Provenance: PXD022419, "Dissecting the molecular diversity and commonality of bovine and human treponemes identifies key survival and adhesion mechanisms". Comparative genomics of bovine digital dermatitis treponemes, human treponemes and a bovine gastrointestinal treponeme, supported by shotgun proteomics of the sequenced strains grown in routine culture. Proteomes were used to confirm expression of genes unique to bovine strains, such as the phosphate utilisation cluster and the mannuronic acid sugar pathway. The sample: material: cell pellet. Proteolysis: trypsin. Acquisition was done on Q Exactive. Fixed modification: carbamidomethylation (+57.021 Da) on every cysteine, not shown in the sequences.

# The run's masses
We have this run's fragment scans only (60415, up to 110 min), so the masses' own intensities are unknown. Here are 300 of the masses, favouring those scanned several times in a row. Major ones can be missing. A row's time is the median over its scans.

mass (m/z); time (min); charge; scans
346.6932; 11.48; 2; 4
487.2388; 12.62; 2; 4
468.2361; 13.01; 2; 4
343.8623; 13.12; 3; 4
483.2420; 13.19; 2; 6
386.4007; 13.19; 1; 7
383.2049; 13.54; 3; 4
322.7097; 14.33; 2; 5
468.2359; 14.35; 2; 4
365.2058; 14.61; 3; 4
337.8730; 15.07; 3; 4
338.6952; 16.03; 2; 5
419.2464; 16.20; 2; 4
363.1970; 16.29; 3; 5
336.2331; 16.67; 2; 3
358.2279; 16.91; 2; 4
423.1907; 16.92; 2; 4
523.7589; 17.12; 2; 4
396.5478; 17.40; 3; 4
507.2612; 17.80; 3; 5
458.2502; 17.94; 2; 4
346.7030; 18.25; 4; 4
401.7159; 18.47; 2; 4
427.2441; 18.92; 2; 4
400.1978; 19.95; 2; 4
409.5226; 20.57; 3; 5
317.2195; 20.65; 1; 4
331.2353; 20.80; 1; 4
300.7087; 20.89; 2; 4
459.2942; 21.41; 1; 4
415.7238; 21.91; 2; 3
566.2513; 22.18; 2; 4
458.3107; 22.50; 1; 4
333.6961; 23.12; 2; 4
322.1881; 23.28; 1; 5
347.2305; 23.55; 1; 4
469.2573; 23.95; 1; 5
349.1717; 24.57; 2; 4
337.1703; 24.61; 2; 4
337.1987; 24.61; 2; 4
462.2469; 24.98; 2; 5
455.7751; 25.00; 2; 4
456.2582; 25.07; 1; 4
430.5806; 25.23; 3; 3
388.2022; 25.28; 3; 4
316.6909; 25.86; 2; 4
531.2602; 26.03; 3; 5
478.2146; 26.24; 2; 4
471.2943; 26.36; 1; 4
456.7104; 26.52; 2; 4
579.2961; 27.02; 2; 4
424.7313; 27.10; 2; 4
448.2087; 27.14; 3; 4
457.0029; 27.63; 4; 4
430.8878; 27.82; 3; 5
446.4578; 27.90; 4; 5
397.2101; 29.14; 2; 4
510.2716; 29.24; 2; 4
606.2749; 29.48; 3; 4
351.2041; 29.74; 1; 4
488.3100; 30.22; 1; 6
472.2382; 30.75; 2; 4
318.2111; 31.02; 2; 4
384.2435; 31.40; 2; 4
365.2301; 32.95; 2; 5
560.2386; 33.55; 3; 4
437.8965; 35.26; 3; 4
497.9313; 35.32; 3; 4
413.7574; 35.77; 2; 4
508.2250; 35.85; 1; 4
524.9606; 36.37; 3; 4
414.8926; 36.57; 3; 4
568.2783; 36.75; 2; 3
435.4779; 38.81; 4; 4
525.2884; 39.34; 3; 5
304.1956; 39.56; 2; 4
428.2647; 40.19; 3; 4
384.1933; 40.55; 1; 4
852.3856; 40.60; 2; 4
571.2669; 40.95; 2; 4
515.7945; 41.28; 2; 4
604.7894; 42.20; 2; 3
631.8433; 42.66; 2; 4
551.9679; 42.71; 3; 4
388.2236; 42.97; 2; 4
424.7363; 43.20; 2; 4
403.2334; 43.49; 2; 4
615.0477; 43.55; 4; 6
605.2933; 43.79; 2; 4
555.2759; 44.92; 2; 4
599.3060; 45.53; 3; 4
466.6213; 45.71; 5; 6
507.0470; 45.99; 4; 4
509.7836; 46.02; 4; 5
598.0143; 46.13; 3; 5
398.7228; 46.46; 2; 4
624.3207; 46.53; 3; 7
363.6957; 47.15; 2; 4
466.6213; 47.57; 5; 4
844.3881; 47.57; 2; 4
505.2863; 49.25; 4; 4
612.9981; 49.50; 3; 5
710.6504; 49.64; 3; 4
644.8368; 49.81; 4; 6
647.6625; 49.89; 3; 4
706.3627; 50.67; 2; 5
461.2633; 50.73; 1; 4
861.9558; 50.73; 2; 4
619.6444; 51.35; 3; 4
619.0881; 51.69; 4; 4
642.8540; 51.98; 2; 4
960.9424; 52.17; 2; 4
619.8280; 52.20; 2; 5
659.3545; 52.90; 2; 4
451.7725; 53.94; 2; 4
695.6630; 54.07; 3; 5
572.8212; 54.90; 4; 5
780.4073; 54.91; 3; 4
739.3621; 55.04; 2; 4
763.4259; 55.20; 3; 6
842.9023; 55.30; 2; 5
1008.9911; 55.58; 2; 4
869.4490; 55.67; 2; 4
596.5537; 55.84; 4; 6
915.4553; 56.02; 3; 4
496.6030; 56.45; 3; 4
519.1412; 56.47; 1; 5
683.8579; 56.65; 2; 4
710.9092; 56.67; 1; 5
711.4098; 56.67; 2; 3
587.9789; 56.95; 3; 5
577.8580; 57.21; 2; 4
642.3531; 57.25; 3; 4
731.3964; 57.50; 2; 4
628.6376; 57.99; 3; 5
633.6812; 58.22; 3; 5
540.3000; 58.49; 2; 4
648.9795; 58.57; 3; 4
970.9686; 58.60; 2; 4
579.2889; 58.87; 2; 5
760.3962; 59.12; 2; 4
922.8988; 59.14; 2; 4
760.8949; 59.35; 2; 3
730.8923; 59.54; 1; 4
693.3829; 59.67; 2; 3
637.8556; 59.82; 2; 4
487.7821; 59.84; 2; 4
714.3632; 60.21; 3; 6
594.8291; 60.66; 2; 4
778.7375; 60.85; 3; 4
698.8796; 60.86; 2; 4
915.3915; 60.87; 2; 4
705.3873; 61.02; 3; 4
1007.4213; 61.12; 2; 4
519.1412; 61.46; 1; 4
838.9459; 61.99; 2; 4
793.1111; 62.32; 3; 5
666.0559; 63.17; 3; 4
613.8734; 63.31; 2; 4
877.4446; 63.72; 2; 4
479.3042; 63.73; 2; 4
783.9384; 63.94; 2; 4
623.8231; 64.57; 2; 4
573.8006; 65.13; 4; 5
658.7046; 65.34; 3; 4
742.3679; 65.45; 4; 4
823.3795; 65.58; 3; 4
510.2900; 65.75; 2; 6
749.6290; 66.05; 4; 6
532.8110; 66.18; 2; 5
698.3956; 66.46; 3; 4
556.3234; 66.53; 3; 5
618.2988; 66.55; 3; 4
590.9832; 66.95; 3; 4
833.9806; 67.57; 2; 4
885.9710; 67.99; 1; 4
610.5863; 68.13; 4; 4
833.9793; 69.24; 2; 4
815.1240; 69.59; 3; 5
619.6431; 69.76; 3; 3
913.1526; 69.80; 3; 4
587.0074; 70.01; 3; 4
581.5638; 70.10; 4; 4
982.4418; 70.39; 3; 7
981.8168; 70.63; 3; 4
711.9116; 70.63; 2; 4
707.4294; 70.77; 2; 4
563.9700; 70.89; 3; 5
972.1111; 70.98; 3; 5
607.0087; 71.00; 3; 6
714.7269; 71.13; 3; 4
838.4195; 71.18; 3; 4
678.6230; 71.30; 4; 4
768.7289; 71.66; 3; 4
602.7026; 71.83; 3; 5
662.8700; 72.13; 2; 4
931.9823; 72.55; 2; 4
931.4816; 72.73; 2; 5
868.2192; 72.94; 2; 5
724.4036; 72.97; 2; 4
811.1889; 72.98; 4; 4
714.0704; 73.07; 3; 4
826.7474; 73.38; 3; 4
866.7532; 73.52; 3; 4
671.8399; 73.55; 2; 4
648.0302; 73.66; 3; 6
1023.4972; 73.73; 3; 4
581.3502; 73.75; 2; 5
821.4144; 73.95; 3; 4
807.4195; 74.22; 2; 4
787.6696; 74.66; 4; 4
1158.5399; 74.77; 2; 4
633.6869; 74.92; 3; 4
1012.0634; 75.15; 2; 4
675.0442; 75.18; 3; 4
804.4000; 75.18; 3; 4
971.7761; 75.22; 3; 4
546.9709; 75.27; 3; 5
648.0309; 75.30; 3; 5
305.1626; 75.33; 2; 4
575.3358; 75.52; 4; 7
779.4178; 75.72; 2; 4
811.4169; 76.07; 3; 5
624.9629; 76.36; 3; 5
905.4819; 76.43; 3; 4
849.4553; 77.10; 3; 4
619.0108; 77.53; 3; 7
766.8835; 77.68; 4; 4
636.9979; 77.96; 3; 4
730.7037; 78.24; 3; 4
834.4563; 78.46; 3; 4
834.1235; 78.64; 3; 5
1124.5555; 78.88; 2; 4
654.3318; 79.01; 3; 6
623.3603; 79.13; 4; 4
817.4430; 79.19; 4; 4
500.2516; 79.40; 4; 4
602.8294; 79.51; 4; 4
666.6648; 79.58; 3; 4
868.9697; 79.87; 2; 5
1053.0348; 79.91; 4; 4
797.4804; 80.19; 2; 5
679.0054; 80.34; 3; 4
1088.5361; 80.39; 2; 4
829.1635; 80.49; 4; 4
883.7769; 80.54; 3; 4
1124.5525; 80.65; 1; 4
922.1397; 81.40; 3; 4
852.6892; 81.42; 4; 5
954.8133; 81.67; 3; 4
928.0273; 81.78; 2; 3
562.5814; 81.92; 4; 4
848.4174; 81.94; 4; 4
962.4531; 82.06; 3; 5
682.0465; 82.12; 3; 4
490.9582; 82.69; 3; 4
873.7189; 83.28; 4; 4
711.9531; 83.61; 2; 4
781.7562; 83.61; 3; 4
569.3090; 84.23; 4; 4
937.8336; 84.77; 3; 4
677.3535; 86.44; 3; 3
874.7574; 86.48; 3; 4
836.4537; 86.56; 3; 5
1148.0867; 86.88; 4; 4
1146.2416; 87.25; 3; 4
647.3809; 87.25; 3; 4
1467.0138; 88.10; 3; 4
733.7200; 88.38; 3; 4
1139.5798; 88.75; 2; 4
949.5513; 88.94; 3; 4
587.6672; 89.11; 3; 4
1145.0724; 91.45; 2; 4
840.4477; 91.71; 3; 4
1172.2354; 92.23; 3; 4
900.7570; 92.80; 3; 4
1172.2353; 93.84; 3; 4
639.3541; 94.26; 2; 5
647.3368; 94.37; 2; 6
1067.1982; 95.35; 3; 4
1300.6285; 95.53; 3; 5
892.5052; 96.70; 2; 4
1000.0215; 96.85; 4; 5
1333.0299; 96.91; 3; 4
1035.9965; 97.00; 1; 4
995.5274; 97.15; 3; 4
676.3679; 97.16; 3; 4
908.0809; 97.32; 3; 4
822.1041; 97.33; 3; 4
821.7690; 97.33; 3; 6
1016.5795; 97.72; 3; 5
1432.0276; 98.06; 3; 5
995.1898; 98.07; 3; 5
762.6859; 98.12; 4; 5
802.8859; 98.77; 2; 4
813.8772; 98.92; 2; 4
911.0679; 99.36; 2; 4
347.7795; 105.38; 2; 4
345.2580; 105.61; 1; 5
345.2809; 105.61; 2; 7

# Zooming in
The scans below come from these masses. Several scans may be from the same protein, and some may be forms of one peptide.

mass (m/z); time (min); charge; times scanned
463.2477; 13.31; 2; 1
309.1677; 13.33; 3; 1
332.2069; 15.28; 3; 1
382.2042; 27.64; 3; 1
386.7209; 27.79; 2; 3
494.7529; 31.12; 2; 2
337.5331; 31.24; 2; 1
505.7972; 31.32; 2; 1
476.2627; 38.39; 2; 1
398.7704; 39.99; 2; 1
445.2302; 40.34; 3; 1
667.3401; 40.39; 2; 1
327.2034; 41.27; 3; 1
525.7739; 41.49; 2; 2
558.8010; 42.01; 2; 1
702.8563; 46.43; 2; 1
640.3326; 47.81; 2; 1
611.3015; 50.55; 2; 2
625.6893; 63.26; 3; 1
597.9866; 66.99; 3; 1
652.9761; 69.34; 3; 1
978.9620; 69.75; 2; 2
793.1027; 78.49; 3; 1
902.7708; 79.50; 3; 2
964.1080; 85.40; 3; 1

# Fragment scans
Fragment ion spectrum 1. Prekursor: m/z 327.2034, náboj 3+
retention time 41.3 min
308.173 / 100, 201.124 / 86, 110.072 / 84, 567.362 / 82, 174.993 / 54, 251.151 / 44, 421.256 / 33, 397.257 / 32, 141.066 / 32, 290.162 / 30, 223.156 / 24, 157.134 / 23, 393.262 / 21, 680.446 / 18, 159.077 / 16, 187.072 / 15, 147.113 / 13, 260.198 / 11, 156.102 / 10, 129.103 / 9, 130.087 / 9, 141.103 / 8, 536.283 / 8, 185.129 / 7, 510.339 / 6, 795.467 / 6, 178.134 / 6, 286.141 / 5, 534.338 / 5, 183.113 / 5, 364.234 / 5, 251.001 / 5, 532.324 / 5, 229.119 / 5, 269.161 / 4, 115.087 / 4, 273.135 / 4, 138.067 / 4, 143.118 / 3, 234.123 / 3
Peaks accounted for: 147.113 [y1]; 260.198 [y2]; 397.257 [y3]; 510.339 [y4]; 567.362 [y5]; 680.446 [y6]; 795.467 [y7]; 185.129 [b2]; 129.103 [y1-H2O]; 130.087 [y1-NH3]; 157.134 [a2]; 286.141 [int(DIG)]; 308.173 [int(GLH)]; 364.234 [int(LHL)]; 421.256 [int(IGLH)]; 110.072 [immonium H]
Rank 1: LADIGLHLK
Probability correct: 0.99

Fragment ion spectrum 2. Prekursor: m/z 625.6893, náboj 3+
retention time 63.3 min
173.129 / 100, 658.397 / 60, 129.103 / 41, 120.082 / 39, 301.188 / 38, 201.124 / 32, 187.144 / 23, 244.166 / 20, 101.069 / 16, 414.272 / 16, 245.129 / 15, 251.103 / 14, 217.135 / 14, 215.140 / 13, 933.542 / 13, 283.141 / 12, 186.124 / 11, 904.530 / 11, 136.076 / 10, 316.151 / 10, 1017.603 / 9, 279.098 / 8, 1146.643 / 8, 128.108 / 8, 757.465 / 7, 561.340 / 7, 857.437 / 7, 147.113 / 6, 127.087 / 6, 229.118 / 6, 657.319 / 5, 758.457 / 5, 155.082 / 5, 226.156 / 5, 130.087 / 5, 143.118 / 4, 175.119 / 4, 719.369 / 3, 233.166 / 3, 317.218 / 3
Peaks accounted for: 147.113 [y1]; 244.166 [y2]; 301.188 [y3]; 414.272 [y4]; 561.340 [y5]; 658.397 [y6]; 757.465 [y7]; 904.530 [y8]; 201.124 [b2]; 316.151 [b3]; 857.437 [b8]; 129.103 [y1-H2O]; 130.087 [y1-NH3]; 226.156 [y2-H2O]; 173.129 [a2]; 127.087 [int(GP-CO)]; 155.082 [int(GP)]; 186.124 [int(GK)]; 217.135 [int(PF-CO)]; 229.118 [int(DI)]; 245.129 [int(PF)]; 120.082 [immonium F]
Rank 1: TVDINGKEIFVPFIGPK as its M+1 isotope
Probability correct: 0.90

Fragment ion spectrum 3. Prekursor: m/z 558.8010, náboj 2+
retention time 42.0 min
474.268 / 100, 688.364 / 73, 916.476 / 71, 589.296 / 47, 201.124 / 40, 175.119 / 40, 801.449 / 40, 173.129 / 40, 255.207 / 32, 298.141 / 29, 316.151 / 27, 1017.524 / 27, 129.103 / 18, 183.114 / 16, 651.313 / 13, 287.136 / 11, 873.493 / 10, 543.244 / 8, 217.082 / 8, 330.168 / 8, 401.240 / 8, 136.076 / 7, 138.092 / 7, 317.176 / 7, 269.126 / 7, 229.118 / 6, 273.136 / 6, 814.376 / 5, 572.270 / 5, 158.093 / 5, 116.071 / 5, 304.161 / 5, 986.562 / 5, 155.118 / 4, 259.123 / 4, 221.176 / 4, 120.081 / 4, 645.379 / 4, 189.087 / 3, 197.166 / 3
Peaks accounted for: 175.119 [y1]; 304.161 [y2]; 474.268 [y4]; 589.296 [y5]; 688.364 [y6]; 801.449 [y7]; 916.476 [y8]; 1017.524 [y9]; 201.124 [b2]; 316.151 [b3]; 158.093 [y1-NH3]; 287.136 [y2-NH3]; 572.270 [y5-NH3]; 183.114 [b2-H2O]; 298.141 [b3-H2O]; 173.129 [a2]; 189.087 [int(TD-CO)]; 217.082 [int(TD)]; 229.118 [int(DI)]; 330.168 [int(TDI)]
Rank 1: VTDIVDGIER
Probability correct: 0.99

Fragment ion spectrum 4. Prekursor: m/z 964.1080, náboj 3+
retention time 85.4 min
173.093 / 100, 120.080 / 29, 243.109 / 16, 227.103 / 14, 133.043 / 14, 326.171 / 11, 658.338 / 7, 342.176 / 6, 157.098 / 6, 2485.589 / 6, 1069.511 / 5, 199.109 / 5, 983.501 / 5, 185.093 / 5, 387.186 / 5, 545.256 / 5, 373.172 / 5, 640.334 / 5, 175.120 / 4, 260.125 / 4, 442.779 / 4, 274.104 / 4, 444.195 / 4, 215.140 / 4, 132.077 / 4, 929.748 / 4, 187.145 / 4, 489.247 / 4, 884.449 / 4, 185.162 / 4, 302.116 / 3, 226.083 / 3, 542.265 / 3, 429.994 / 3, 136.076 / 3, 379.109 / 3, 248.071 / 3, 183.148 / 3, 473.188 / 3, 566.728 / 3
Peaks accounted for: 173.093 [y2]; 260.125 [y3]; 215.140 [b2]; 387.186 [b4]; 658.338 [b7]; 884.449 [b9]; 983.501 [b10]; 640.334 [b7-H2O]; 187.145 [a2]; 157.098 [int(GV)]; 185.093 [int(SP)]; 199.109 [int(PE-CO)]; 227.103 [int(PE)]; 248.071 [int(CS)]; 274.104 [int(TGD)]; 326.171 [int(PEV)]; 373.172 [int(TGDV)]; 379.109 [int(CSM)]; 120.080 [immonium F]; 133.043 [immonium C(cam)]
Rank 1: LTGDVTAPEVVLDSGCFFSGVCSMTSPG
Probability correct: 0.90

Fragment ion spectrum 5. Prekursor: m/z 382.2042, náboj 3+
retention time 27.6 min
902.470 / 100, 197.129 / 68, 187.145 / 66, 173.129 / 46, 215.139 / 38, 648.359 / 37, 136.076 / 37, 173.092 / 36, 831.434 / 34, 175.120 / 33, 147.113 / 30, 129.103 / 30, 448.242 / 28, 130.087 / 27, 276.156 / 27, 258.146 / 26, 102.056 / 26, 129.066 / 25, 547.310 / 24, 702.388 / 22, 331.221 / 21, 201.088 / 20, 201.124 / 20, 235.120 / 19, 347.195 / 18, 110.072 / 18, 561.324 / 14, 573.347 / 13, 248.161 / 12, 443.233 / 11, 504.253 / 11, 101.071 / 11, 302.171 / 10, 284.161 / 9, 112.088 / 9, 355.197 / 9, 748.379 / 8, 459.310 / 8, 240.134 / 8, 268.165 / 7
Peaks accounted for: 175.120 [y1]; 331.221 [y2]; 573.347 [y4]; 702.388 [y5]; 831.434 [y6]; 902.470 [y7]; 443.233 [y3-NH3]; 102.056 [a1]; 215.139 [a2]; 112.088 [immonium R-NH3]
Rank 1: EIAEEIERR
Probability correct: 0.98

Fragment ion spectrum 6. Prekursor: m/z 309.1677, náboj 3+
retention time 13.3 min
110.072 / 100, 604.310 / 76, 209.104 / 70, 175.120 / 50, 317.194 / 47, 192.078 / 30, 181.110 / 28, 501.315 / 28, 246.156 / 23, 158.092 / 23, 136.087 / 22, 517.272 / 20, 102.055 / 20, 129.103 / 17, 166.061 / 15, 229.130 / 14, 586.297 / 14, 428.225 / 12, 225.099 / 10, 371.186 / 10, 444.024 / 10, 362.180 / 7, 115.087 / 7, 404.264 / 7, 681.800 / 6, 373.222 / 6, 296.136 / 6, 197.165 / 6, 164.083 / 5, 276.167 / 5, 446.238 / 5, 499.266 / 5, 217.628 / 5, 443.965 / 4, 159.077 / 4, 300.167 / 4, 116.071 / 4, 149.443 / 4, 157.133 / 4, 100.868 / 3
Peaks accounted for: 175.120 [y1]; 246.156 [y2]; 317.194 [y3]; 446.238 [y4]; 517.272 [y5]; 604.310 [y6]; 371.186 [y7 2+]; 158.092 [y1-NH3]; 229.130 [y2-NH3]; 300.167 [y3-NH3]; 428.225 [y4-H2O]; 499.266 [y5-H2O]; 586.297 [y6-H2O]; 362.180 [y7-H2O 2+]; 157.133 [a2]; 159.077 [int(SA)]; 181.110 [int(AH-CO)]; 209.104 [int(AH)]; 225.099 [int(HS)]; 296.136 [int(AHS)]; 102.055 [immonium E]; 110.072 [immonium H]
Rank 1: LAHSAEAAR
Probability correct: 0.99

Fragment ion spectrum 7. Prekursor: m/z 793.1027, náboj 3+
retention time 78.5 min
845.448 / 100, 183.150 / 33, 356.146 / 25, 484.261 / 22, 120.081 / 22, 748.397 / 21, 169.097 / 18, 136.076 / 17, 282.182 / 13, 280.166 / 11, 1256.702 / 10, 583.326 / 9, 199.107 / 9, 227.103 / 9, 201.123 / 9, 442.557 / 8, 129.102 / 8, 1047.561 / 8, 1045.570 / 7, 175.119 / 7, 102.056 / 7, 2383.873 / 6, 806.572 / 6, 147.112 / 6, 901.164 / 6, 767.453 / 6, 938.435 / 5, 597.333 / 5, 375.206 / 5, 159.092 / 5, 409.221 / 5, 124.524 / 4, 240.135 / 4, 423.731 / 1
Peaks accounted for: 175.119 [y1]; 409.221 [y3]; 748.397 [y6]; 845.448 [y7]; 1045.570 [y9]; 282.182 [b3]; 597.333 [b6]; 767.453 [b8]; 169.097 [int(AP)]; 199.107 [int(PE-CO)]; 201.123 [int(LS)]; 227.103 [int(PE)]; 240.135 [int(APA)]; 356.146 [int(PEE)]; 484.261 [int(PALMA)]; 583.326 [int(PALMAV)]; 102.056 [immonium E]; 120.081 [immonium F]
Rank 1: IAPALMAVPEEPLSLPPIEFSR
Probability correct: 0.90

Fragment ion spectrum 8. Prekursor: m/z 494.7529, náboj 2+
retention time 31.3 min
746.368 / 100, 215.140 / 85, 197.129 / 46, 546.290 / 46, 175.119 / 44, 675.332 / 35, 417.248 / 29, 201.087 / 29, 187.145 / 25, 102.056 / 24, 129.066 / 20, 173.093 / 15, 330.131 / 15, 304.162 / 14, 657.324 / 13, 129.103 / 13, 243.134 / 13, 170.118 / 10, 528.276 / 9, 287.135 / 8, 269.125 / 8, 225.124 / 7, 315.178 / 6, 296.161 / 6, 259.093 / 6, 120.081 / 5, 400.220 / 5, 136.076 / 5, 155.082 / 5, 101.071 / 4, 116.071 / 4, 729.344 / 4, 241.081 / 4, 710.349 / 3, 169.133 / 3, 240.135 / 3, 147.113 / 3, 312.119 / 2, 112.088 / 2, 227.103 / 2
Compared with scan 5, the neutral mass is about 156.10 Da lighter. The peaks in common include that scan's y1. Moved by the same mass: that scan's y4 to 417.248 (y3 here), y5 to 546.290 (y4 here), y6 to 675.332 (y5 here), y7 to 746.368 (y6 here).
Peaks accounted for: 175.119 [y1]; 304.162 [y2]; 417.248 [y3]; 546.290 [y4]; 675.332 [y5]; 746.368 [y6]; 243.134 [b2]; 287.135 [y2-NH3]; 400.220 [y3-NH3]; 528.276 [y4-H2O]; 657.324 [y5-H2O]; 729.344 [y6-NH3]; 225.124 [b2-H2O]; 296.161 [b3-H2O]; 102.056 [a1]; 215.140 [a2]; 173.093 [int(AE-CO)]; 201.087 [int(AE)]; 241.081 [int(EE-H2O)]; 259.093 [int(EE)]; 312.119 [int(AEE-H2O)]; 330.131 [int(AEE)]; 112.088 [immonium R-NH3]
Rank 1: EIAEEIER
Probability correct: 0.99

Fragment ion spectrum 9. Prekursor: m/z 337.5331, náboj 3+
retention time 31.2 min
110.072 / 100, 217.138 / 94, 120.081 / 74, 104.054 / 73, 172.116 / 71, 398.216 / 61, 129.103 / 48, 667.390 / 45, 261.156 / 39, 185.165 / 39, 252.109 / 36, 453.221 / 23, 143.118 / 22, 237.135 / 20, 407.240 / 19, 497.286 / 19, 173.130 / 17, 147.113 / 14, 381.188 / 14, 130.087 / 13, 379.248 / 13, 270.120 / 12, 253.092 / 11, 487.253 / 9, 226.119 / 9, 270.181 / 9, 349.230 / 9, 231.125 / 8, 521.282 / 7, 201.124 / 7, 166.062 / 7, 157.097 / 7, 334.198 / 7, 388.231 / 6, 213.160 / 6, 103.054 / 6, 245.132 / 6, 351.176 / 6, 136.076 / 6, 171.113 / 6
Peaks accounted for: 147.113 [y1]; 261.156 [y2]; 398.216 [y3]; 497.286 [y4]; 667.390 [y6]; 334.198 [y6 2+]; 245.132 [b2]; 129.103 [y1-H2O]; 130.087 [y1-NH3]; 381.188 [y3-NH3]; 217.138 [a2]; 143.118 [int(GL-CO)]; 157.097 [int(VG)]; 171.113 [int(GL)]; 185.165 [int(IV-CO)]; 213.160 [int(IV)]; 237.135 [int(VH)]; 252.109 [int(HN)]; 270.181 [int(IVG)]; 351.176 [int(VHN)]; 407.240 [int(GLVH)]; 104.054 [immonium M]; 110.072 [immonium H]
Rank 1: MIVGLVHNK
Probability correct: 0.99

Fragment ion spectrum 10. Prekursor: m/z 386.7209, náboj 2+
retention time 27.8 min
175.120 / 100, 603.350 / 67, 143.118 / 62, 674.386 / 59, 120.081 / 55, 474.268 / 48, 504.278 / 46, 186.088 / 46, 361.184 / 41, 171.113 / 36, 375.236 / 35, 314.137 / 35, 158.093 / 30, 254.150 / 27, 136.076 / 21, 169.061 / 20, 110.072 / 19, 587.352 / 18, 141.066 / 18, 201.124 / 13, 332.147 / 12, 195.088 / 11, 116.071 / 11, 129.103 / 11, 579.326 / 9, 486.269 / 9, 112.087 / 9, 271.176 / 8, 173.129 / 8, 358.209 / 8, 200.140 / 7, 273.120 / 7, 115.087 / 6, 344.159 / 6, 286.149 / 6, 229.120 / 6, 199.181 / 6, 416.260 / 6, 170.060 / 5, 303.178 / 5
Peaks accounted for: 175.120 [y1]; 361.184 [y3]; 474.268 [y4]; 587.352 [y5]; 186.088 [b2]; 273.120 [y2-NH3]; 344.159 [y3-NH3]; 169.061 [b2-NH3]; 158.093 [a2]; 271.176 [a3]; 112.087 [immonium R-NH3]
Rank 1: ANILADR
Probability correct: 0.95

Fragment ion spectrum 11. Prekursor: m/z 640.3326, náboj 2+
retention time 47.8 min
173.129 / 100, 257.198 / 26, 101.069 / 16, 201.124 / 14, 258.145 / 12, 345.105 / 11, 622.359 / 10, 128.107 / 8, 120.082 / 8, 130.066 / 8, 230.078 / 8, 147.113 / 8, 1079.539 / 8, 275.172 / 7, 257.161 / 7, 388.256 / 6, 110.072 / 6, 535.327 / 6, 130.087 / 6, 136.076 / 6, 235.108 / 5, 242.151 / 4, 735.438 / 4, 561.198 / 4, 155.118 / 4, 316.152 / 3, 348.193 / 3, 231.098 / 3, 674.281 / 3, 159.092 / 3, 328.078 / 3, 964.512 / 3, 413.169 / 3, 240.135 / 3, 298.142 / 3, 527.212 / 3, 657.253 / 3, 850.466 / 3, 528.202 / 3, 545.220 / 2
Peaks accounted for: 147.113 [y1]; 275.172 [y2]; 388.256 [y3]; 535.327 [y4]; 622.359 [y5]; 735.438 [y6]; 850.466 [y7]; 964.512 [y8]; 1079.539 [y9]; 201.124 [b2]; 316.152 [b3]; 545.220 [b5]; 130.087 [y1-NH3]; 257.161 [y2-H2O]; 258.145 [y2-NH3]; 298.142 [b3-H2O]; 413.169 [b4-NH3]; 527.212 [b5-H2O]; 173.129 [a2]; 230.078 [int(DN)]; 235.108 [int(SF)]; 242.151 [int(IQ)]; 345.105 [int(DND)]; 348.193 [int(LSF)]; 120.082 [immonium F]
Rank 1: TVDNDLSFIQK
Probability correct: 0.99

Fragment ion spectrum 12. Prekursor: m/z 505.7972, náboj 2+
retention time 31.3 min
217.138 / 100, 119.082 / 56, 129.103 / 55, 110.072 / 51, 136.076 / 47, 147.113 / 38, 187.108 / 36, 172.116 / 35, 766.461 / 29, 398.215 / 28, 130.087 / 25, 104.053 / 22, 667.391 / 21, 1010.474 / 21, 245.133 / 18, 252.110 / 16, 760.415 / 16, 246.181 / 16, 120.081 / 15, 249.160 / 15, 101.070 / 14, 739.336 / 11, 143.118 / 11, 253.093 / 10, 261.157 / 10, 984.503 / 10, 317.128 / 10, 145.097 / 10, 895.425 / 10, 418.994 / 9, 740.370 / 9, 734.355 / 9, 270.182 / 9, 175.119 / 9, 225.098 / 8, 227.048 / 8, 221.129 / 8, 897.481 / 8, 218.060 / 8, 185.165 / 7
Same neutral mass as scan 9, at another charge and at about the same time. Recurring here: scan 9's b2, y1, y2, y3 and y6.
Peaks accounted for: 147.113 [y1]; 261.157 [y2]; 398.215 [y3]; 667.391 [y6]; 766.461 [y7]; 245.133 [b2]; 129.103 [y1-H2O]; 130.087 [y1-NH3]; 217.138 [a2]; 252.110 [int(HN)]; 270.182 [int(IVG)]; 104.053 [immonium M]; 110.072 [immonium H]
Rank 1: MIVGLVHNK
Probability correct: 0.99

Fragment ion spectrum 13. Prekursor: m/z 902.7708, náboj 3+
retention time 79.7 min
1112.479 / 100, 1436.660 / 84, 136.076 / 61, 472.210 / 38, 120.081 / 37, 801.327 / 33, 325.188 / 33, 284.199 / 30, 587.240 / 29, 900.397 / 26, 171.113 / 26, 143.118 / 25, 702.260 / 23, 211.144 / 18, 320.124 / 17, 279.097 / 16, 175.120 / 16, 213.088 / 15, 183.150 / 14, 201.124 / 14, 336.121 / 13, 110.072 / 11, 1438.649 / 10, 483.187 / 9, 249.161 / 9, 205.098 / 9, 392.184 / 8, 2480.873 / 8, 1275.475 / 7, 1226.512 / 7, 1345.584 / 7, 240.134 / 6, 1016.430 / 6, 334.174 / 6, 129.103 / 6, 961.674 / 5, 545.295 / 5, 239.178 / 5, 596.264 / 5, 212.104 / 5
Peaks accounted for: 175.120 [y1]; 472.210 [y3]; 587.240 [y4]; 702.260 [y5]; 801.327 [y6]; 900.397 [y7]; 1112.479 [y9]; 1226.512 [y10]; 1436.660 [y12]; 171.113 [b2]; 284.199 [b3]; 143.118 [a2]; 183.150 [int(LP-CO)]; 205.098 [int(GF)]; 211.144 [int(LP)]; 212.104 [int(NP)]; 213.088 [int(PD)]; 279.097 [int(YD)]; 320.124 [int(GFD)]; 325.188 [int(PLN)]; 336.121 [int(DYG)]; 392.184 [int(LYD)]; 483.187 [int(DYGF)]; 110.072 [immonium H]; 120.081 [immonium F]; 136.076 [immonium Y]
Rank 1: GLLYDYGFDILPLNPDVVDDCHR
Probability correct: 0.99

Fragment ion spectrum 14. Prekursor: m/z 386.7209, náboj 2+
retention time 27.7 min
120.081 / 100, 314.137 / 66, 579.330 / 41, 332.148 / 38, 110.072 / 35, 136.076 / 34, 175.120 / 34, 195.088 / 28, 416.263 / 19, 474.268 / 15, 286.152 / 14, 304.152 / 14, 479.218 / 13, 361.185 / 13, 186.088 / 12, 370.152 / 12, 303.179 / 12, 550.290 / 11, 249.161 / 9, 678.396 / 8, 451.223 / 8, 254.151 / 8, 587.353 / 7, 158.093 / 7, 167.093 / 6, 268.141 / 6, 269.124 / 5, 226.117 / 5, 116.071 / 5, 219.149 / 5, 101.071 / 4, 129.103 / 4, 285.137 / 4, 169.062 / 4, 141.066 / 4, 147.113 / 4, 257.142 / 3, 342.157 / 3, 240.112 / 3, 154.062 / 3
Same precursor as scan 10 and at about the same time. Shared peaks include that scan's b2, y1, y3, y4 and y5.
Peaks accounted for: 175.120 [y1]; 361.185 [y3]; 474.268 [y4]; 587.353 [y5]; 186.088 [b2]; 169.062 [b2-NH3]; 158.093 [a2]
Rank 1: ANILADR
Probability correct: 0.90

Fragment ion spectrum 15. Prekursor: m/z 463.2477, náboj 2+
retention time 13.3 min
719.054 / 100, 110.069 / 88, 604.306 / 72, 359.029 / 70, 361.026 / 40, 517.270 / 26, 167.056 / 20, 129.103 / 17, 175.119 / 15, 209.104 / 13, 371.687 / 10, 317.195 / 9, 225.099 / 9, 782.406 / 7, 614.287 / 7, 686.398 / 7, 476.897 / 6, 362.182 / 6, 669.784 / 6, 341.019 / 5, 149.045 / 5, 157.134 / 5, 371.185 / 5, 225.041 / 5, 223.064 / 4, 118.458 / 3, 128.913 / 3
The same neutral mass as scan 6, in a different charge state and at about the same time. Recurring here: scan 6's y1, y3, y5, y6 and y7 2+.
Peaks accounted for: 175.119 [y1]; 317.195 [y3]; 517.270 [y5]; 604.306 [y6]; 371.185 [y7 2+]; 362.182 [y7-H2O 2+]; 157.134 [a2]; 209.104 [int(AH)]; 225.099 [int(HS)]; 110.069 [immonium H]
Rank 1: LAHSAEAAR
Probability correct: 0.99

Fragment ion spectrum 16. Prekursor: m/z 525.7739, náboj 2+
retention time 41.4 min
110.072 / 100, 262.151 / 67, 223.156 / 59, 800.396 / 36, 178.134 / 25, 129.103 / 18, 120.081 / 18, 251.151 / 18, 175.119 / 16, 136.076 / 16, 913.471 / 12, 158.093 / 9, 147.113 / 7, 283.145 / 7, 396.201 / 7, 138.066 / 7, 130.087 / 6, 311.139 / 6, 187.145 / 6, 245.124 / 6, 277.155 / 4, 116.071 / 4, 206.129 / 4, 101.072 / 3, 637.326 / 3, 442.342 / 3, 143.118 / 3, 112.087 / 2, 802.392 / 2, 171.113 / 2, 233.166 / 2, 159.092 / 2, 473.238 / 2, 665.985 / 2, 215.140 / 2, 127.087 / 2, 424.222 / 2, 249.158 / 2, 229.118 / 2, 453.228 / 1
Peaks accounted for: 175.119 [y1]; 262.151 [y2]; 637.326 [y5]; 800.396 [y6]; 913.471 [y7]; 251.151 [b2]; 158.093 [y1-NH3]; 245.124 [y2-NH3]; 473.238 [y4-NH3]; 396.201 [b3-H2O]; 223.156 [a2]; 229.118 [int(LD)]; 249.158 [int(IY-CO)]; 277.155 [int(IY)]; 283.145 [int(YF-CO)]; 311.139 [int(YF)]; 424.222 [int(IYF)]; 110.072 [immonium H]; 112.087 [immonium R-NH3]; 120.081 [immonium F]; 136.076 [immonium Y]
Rank 1: HIYFLDSR
Probability correct: 0.99

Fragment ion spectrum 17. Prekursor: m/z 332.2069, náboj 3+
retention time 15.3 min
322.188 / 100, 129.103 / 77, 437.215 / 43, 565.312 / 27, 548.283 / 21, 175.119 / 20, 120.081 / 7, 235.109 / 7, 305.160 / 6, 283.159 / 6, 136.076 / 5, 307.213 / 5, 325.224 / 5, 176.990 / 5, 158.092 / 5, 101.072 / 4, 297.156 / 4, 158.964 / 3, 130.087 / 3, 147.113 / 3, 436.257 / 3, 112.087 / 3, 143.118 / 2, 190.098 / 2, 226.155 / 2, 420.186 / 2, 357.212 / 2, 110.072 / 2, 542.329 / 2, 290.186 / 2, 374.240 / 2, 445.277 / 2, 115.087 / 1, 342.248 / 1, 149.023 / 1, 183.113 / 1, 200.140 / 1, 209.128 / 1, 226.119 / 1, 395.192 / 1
Peaks accounted for: 147.113 [y1]; 374.240 [y3]; 445.277 [y4]; 542.329 [y5]; 226.155 [b2]; 325.224 [b3]; 129.103 [y1-H2O]; 130.087 [y1-NH3]; 357.212 [y3-NH3]; 209.128 [b2-NH3]; 307.213 [b3-H2O]; 436.257 [b4-NH3]; 101.072 [immonium Q]
Rank 1: KPVQPAQVK
Probability correct: 0.90

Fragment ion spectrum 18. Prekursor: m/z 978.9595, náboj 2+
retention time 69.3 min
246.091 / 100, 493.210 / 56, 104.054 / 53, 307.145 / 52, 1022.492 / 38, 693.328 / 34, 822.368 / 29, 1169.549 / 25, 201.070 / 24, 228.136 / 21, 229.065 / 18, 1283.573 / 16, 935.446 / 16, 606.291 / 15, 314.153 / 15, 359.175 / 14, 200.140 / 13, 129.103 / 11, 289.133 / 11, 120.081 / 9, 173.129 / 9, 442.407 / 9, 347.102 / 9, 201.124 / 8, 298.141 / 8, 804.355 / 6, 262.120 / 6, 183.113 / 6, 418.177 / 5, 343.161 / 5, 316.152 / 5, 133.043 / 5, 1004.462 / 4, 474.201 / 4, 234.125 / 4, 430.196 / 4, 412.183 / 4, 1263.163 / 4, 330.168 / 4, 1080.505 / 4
Peaks accounted for: 307.145 [y2]; 493.210 [y4]; 606.291 [y5]; 693.328 [y6]; 822.368 [y7]; 1022.492 [y9]; 1169.549 [y10]; 1283.573 [y11]; 246.091 [b2]; 359.175 [b3]; 474.201 [b4]; 935.446 [b8]; 129.103 [y1-H2O]; 289.133 [y2-H2O]; 418.177 [y3-H2O]; 804.355 [y7-H2O]; 229.065 [b2-NH3]; 1004.462 [b9-H2O]; 173.129 [int(SL-CO)]; 183.113 [int(SL-H2O)]; 200.140 [int(NI-CO)]; 201.124 [int(SL)]; 228.136 [int(NI)]; 234.125 [int(NF-CO)]; 262.120 [int(NF)]; 298.141 [int(IDS-H2O)]; 316.152 [int(IDS)]; 330.168 [int(SIE)]; 343.161 [int(NID)]; 347.102 [int(GEC)]; 430.196 [int(NIDS)]; 104.054 [immonium M]; 120.081 [immonium F]; 133.043 [immonium C(cam)]
Rank 1: MNIDSLNFSIESLGECK
Probability correct: 0.99

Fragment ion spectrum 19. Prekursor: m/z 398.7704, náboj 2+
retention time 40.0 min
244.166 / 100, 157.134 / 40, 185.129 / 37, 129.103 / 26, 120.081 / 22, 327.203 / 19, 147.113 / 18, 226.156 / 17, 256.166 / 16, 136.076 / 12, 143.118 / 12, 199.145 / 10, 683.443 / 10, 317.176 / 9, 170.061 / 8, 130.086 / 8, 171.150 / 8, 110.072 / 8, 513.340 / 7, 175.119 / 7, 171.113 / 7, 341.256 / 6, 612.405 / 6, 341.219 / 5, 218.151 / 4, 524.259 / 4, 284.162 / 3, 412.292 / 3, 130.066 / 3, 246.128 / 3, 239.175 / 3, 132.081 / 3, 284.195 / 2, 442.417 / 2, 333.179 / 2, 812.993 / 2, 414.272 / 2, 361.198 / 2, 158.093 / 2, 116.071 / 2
Peaks accounted for: 147.113 [y1]; 244.166 [y2]; 414.272 [y4]; 513.340 [y5]; 612.405 [y6]; 683.443 [y7]; 185.129 [b2]; 284.195 [b3]; 129.103 [y1-H2O]; 130.086 [y1-NH3]; 226.156 [y2-H2O]; 157.134 [a2]; 143.118 [int(AV-CO)]; 171.113 [int(AV)]; 171.150 [int(VV-CO)]; 199.145 [int(VV)]; 256.166 [int(VVG)]; 327.203 [int(AVVG)]
Rank 1: IAVVGIPK
Probability correct: 0.99

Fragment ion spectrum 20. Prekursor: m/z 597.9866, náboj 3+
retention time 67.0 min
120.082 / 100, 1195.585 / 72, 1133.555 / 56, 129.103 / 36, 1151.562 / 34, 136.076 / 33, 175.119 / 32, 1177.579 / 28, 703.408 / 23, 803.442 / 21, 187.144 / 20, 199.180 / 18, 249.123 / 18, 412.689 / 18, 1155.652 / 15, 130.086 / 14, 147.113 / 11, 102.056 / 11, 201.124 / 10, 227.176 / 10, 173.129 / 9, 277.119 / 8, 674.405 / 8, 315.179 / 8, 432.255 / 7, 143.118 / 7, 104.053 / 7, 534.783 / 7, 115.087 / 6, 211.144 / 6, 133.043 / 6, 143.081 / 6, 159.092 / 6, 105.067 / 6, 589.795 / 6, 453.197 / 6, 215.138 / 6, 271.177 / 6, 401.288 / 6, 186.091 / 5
Peaks accounted for: 175.119 [y1]; 401.288 [y3]; 674.405 [y6]; 803.442 [y7]; 143.081 [b2]; 271.177 [y2-NH3]; 115.087 [a2]; 102.056 [immonium E]; 104.053 [immonium M]; 136.076 [immonium Y]
Rank 1: AALYGSQNAIEAAMLLR
Probability correct: 0.80
Other possibilities: something unlisted, probability 0.20

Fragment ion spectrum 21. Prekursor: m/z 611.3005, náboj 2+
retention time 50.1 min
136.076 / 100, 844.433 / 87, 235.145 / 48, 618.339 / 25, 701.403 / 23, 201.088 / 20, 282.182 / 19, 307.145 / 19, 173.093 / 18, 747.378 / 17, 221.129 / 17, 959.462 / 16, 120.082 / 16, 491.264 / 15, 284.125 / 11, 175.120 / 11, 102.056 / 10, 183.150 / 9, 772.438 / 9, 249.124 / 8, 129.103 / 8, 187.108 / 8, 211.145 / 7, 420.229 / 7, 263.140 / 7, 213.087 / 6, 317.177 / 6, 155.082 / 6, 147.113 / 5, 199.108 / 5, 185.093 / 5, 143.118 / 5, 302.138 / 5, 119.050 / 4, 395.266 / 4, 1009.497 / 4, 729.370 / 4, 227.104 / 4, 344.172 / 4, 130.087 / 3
Peaks accounted for: 175.120 [y1]; 618.339 [y5]; 747.378 [y6]; 844.433 [y7]; 959.462 [y8]; 263.140 [b2]; 344.172 [y2-NH3]; 729.370 [y6-H2O]; 235.145 [a2]; 185.093 [int(DP-CO)]; 199.108 [int(PE-CO)]; 213.087 [int(DP)]; 227.104 [int(PE)]; 284.125 [int(PEG)]; 102.056 [immonium E]; 136.076 [immonium Y]
Rank 1: YVDPEGSLWR
Probability correct: 0.99
Probable co-eluting peptide: AETFAPIALCK, charge 2, m/z 610.82; its peaks: 147.113 [y1]; 201.088 [b2]; 302.138 [b3]; 307.145 [y2]; 420.229 [y3]; 491.264 [y4]; 701.403 [y6]; 772.438 [y7]

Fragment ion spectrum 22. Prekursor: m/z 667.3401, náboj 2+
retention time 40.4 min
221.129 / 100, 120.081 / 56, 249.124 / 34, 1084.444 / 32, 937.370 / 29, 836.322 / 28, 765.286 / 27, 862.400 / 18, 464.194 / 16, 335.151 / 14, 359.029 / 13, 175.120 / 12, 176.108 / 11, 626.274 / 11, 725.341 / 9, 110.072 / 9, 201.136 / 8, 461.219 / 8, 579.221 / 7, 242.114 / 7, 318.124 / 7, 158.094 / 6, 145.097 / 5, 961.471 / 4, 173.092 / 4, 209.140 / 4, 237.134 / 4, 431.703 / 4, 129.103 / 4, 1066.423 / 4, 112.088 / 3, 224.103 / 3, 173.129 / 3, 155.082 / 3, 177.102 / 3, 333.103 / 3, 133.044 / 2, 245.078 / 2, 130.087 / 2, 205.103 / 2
Peaks accounted for: 175.120 [y1]; 626.274 [y5]; 725.341 [y6]; 862.400 [y7]; 431.703 [y7 2+]; 961.471 [y8]; 173.092 [b2]; 158.094 [y1-NH3]; 155.082 [b2-H2O]; 242.114 [b3-H2O]; 145.097 [a2]; 110.072 [immonium H]; 112.088 [immonium R-NH3]; 120.081 [immonium F]; 133.044 [immonium C(cam)]
Rank 1: ATSLVHVFSCGR
Probability correct: 0.99
Probable co-eluting peptide: TFFTAGEDECR, charge 2, m/z 666.78; its peaks: 249.124 [b2]; 335.151 [y2]; 464.194 [y3]; 579.221 [y4]; 765.286 [y6]; 836.322 [y7]; 937.370 [y8]; 1084.444 [y9]

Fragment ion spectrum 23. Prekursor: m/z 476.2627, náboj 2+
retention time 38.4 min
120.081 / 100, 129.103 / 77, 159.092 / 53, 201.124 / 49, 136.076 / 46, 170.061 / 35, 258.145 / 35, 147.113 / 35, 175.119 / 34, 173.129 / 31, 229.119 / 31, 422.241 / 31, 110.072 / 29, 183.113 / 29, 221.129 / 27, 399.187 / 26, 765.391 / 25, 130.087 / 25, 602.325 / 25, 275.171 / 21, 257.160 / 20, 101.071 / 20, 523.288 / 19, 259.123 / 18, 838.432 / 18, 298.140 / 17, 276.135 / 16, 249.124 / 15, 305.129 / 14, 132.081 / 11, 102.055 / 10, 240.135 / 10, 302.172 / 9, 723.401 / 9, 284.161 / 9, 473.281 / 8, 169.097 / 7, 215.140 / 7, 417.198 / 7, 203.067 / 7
Peaks accounted for: 147.113 [y1]; 275.171 [y2]; 422.241 [y3]; 523.288 [y4]; 723.401 [y6]; 838.432 [y7]; 229.119 [b2]; 129.103 [y1-H2O]; 130.087 [y1-NH3]; 257.160 [y2-H2O]; 258.145 [y2-NH3]; 298.140 [b3-H2O]; 201.124 [a2]; 284.161 [int(SLT-H2O)]; 302.172 [int(SLT)]; 417.198 [int(DSLT)]; 101.071 [immonium Q]; 120.081 [immonium F]
Rank 1: IDSLTFQK
Probability correct: 0.99

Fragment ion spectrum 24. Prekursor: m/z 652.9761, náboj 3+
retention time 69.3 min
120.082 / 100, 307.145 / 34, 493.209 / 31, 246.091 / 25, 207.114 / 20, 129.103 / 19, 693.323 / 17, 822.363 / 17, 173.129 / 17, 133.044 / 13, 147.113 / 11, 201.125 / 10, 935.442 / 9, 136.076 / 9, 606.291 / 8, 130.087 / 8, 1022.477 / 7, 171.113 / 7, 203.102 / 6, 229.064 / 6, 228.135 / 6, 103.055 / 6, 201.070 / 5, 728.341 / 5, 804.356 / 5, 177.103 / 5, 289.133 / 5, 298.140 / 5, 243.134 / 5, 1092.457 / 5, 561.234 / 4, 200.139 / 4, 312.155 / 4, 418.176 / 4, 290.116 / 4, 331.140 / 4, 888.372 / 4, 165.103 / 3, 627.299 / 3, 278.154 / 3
Same neutral mass as scan 18, at another charge and at about the same time. The peaks in common include scan 18's b2, b8, y2, y4, y5, y6 and y7.
Peaks accounted for: 147.113 [y1]; 307.145 [y2]; 493.209 [y4]; 606.291 [y5]; 693.323 [y6]; 822.363 [y7]; 246.091 [b2]; 561.234 [b5]; 935.442 [b8]; 1022.477 [b9]; 129.103 [y1-H2O]; 130.087 [y1-NH3]; 289.133 [y2-H2O]; 290.116 [y2-NH3]; 418.176 [y3-H2O]; 804.356 [y7-H2O]; 229.064 [b2-NH3]; 171.113 [int(LG)]; 173.129 [int(SL-CO)]; 200.139 [int(NI-CO)]; 201.125 [int(SL)]; 228.135 [int(NI)]; 243.134 [int(IE)]; 120.082 [immonium F]; 133.044 [immonium C(cam)]
Rank 1: MNIDSLNFSIESLGECK
Probability correct: 0.99

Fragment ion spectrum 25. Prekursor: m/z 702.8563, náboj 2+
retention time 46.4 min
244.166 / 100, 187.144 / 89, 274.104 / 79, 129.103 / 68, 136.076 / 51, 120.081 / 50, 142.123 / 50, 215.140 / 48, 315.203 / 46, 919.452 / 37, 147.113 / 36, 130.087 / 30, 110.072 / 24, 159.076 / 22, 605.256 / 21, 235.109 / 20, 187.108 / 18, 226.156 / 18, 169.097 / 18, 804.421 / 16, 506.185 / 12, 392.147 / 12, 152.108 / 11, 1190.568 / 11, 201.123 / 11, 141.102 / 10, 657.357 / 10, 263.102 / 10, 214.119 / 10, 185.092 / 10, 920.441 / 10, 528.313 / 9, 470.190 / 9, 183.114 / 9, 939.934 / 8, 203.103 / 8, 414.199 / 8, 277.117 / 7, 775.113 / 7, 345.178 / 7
Peaks accounted for: 147.113 [y1]; 244.166 [y2]; 315.203 [y3]; 528.313 [y5]; 657.357 [y6]; 804.421 [y7]; 919.452 [y8]; 1190.568 [y11]; 215.140 [b2]; 129.103 [y1-H2O]; 130.087 [y1-NH3]; 226.156 [y2-H2O]; 187.144 [a2]; 141.102 [int(AP-CO)]; 159.076 [int(TG)]; 169.097 [int(AP)]; 214.119 [int(NV)]; 235.109 [int(DF-CO)]; 263.102 [int(DF)]; 274.104 [int(TGD)]; 277.117 [int(FE)]; 392.147 [int(DFE)]; 414.199 [int(ENVA)]; 506.185 [int(DFEN)]; 120.081 [immonium F]
Rank 1: ITGDVDFENVAPK
Probability correct: 0.99

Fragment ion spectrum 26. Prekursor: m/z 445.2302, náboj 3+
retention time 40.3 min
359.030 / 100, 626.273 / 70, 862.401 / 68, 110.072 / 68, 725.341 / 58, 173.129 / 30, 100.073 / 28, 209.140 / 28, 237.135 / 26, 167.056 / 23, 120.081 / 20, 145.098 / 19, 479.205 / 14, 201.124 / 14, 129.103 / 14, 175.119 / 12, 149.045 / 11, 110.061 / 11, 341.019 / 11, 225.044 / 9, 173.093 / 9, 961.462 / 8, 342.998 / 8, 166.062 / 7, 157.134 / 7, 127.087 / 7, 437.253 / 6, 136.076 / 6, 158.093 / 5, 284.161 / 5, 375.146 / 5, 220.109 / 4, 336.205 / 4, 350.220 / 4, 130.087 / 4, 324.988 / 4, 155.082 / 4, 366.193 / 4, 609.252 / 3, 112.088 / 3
The same neutral mass as scan 22, in a different charge state and at about the same time. The peaks in common include scan 22's b2, y1, y5, y6, y7 and y8.
Peaks accounted for: 175.119 [y1]; 479.205 [y4]; 626.273 [y5]; 725.341 [y6]; 862.401 [y7]; 961.462 [y8]; 173.093 [b2]; 158.093 [y1-NH3]; 375.146 [y3-NH3]; 609.252 [y5-NH3]; 155.082 [b2-H2O]; 145.098 [a2]; 173.129 [int(SL-CO)]; 201.124 [int(SL)]; 209.140 [int(VH-CO)]; 237.135 [int(VH)]; 336.205 [int(VHV)]; 350.220 [int(LVH)]; 437.253 [int(SLVH)]; 110.072 [immonium H]; 112.088 [immonium R-NH3]; 120.081 [immonium F]
Rank 1: ATSLVHVFSCGR
Probability correct: 0.99

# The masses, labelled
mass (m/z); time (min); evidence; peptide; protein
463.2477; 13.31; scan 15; LAHSAEAAR; Divergent polysaccharide deacetylase (A0A0B7GTL0)
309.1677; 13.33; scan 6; LAHSAEAAR; Divergent polysaccharide deacetylase (A0A0B7GTL0)
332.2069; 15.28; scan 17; KPVQPAQVK; Divergent polysaccharide deacetylase (A0A0B7GTL0)
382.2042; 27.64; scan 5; EIAEEIERR; pfkA
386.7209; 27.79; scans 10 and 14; ANILADR; Polymer-forming cytoskeletal protein (A0A0B7GV06)
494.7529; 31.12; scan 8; EIAEEIER; pfkA
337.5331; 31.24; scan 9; MIVGLVHNK; pfkA
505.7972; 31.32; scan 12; MIVGLVHNK; pfkA
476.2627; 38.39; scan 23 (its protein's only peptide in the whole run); IDSLTFQK; Uncharacterized protein (A0A0B7GUB5) (rests on one peptide)
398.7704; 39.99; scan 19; IAVVGIPK; pfkA
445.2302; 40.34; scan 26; ATSLVHVFSCGR; Polymer-forming cytoskeletal protein (A0A0B7GV06)
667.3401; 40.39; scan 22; ATSLVHVFSCGR; Polymer-forming cytoskeletal protein (A0A0B7GV06)
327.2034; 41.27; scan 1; LADIGLHLK; pfkA
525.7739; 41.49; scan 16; HIYFLDSR; Divergent polysaccharide deacetylase (A0A0B7GTL0)
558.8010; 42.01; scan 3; VTDIVDGIER; pfkA
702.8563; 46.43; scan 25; ITGDVDFENVAPK; folD
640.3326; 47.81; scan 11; TVDNDLSFIQK; pfkA
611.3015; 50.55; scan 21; YVDPEGSLWR; pfkA
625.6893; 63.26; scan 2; TVDINGKEIFVPFIGPK as its M+1 isotope; ulaG
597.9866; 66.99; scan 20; AALYGSQNAIEAAMLLR (uncertain); Lytic transglycosylase domain-containing protein (A0A0B7GQE9), if the peptide is right
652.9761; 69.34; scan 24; MNIDSLNFSIESLGECK; pfkA
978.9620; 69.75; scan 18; MNIDSLNFSIESLGECK; pfkA
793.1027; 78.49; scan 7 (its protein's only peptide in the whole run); IAPALMAVPEEPLSLPPIEFSR; Uncharacterized protein (A0A0B7GXM4) (rests on one peptide)
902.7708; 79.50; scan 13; GLLYDYGFDILPLNPDVVDDCHR; pfkA
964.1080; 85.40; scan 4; LTGDVTAPEVVLDSGCFFSGVCSMTSPG; Polymer-forming cytoskeletal protein (A0A0B7GV06)

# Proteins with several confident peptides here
- Scans 1, 3, 5, 8, 9, 11, 12, 13, 18, 19, 21 and 24: 10 peptides of ATP-dependent 6-phosphofructokinase (pfkA, A0A0B7GZR3, Treponema phagedenis). These scans cover residues 1-17, 122-144, 160-169, 189-197, 201-219, 331-339, 395-403 and 418-427 of its 449 residues.
- Scans 4, 10, 14, 22 and 26: 3 peptides of Polymer-forming cytoskeletal protein (FUT82_00295, A0A0B7GV06, Treponema phagedenis). These scans cover residues 62-68 and 81-120 of its 120 residues.
- Scans 6, 15, 16 and 17: 3 peptides of Divergent polysaccharide deacetylase (TPHV1_110093, A0A0B7GTL0, Treponema phagedenis). These scans cover residues 180-188, 266-274 and 355-362 of its 455 residues.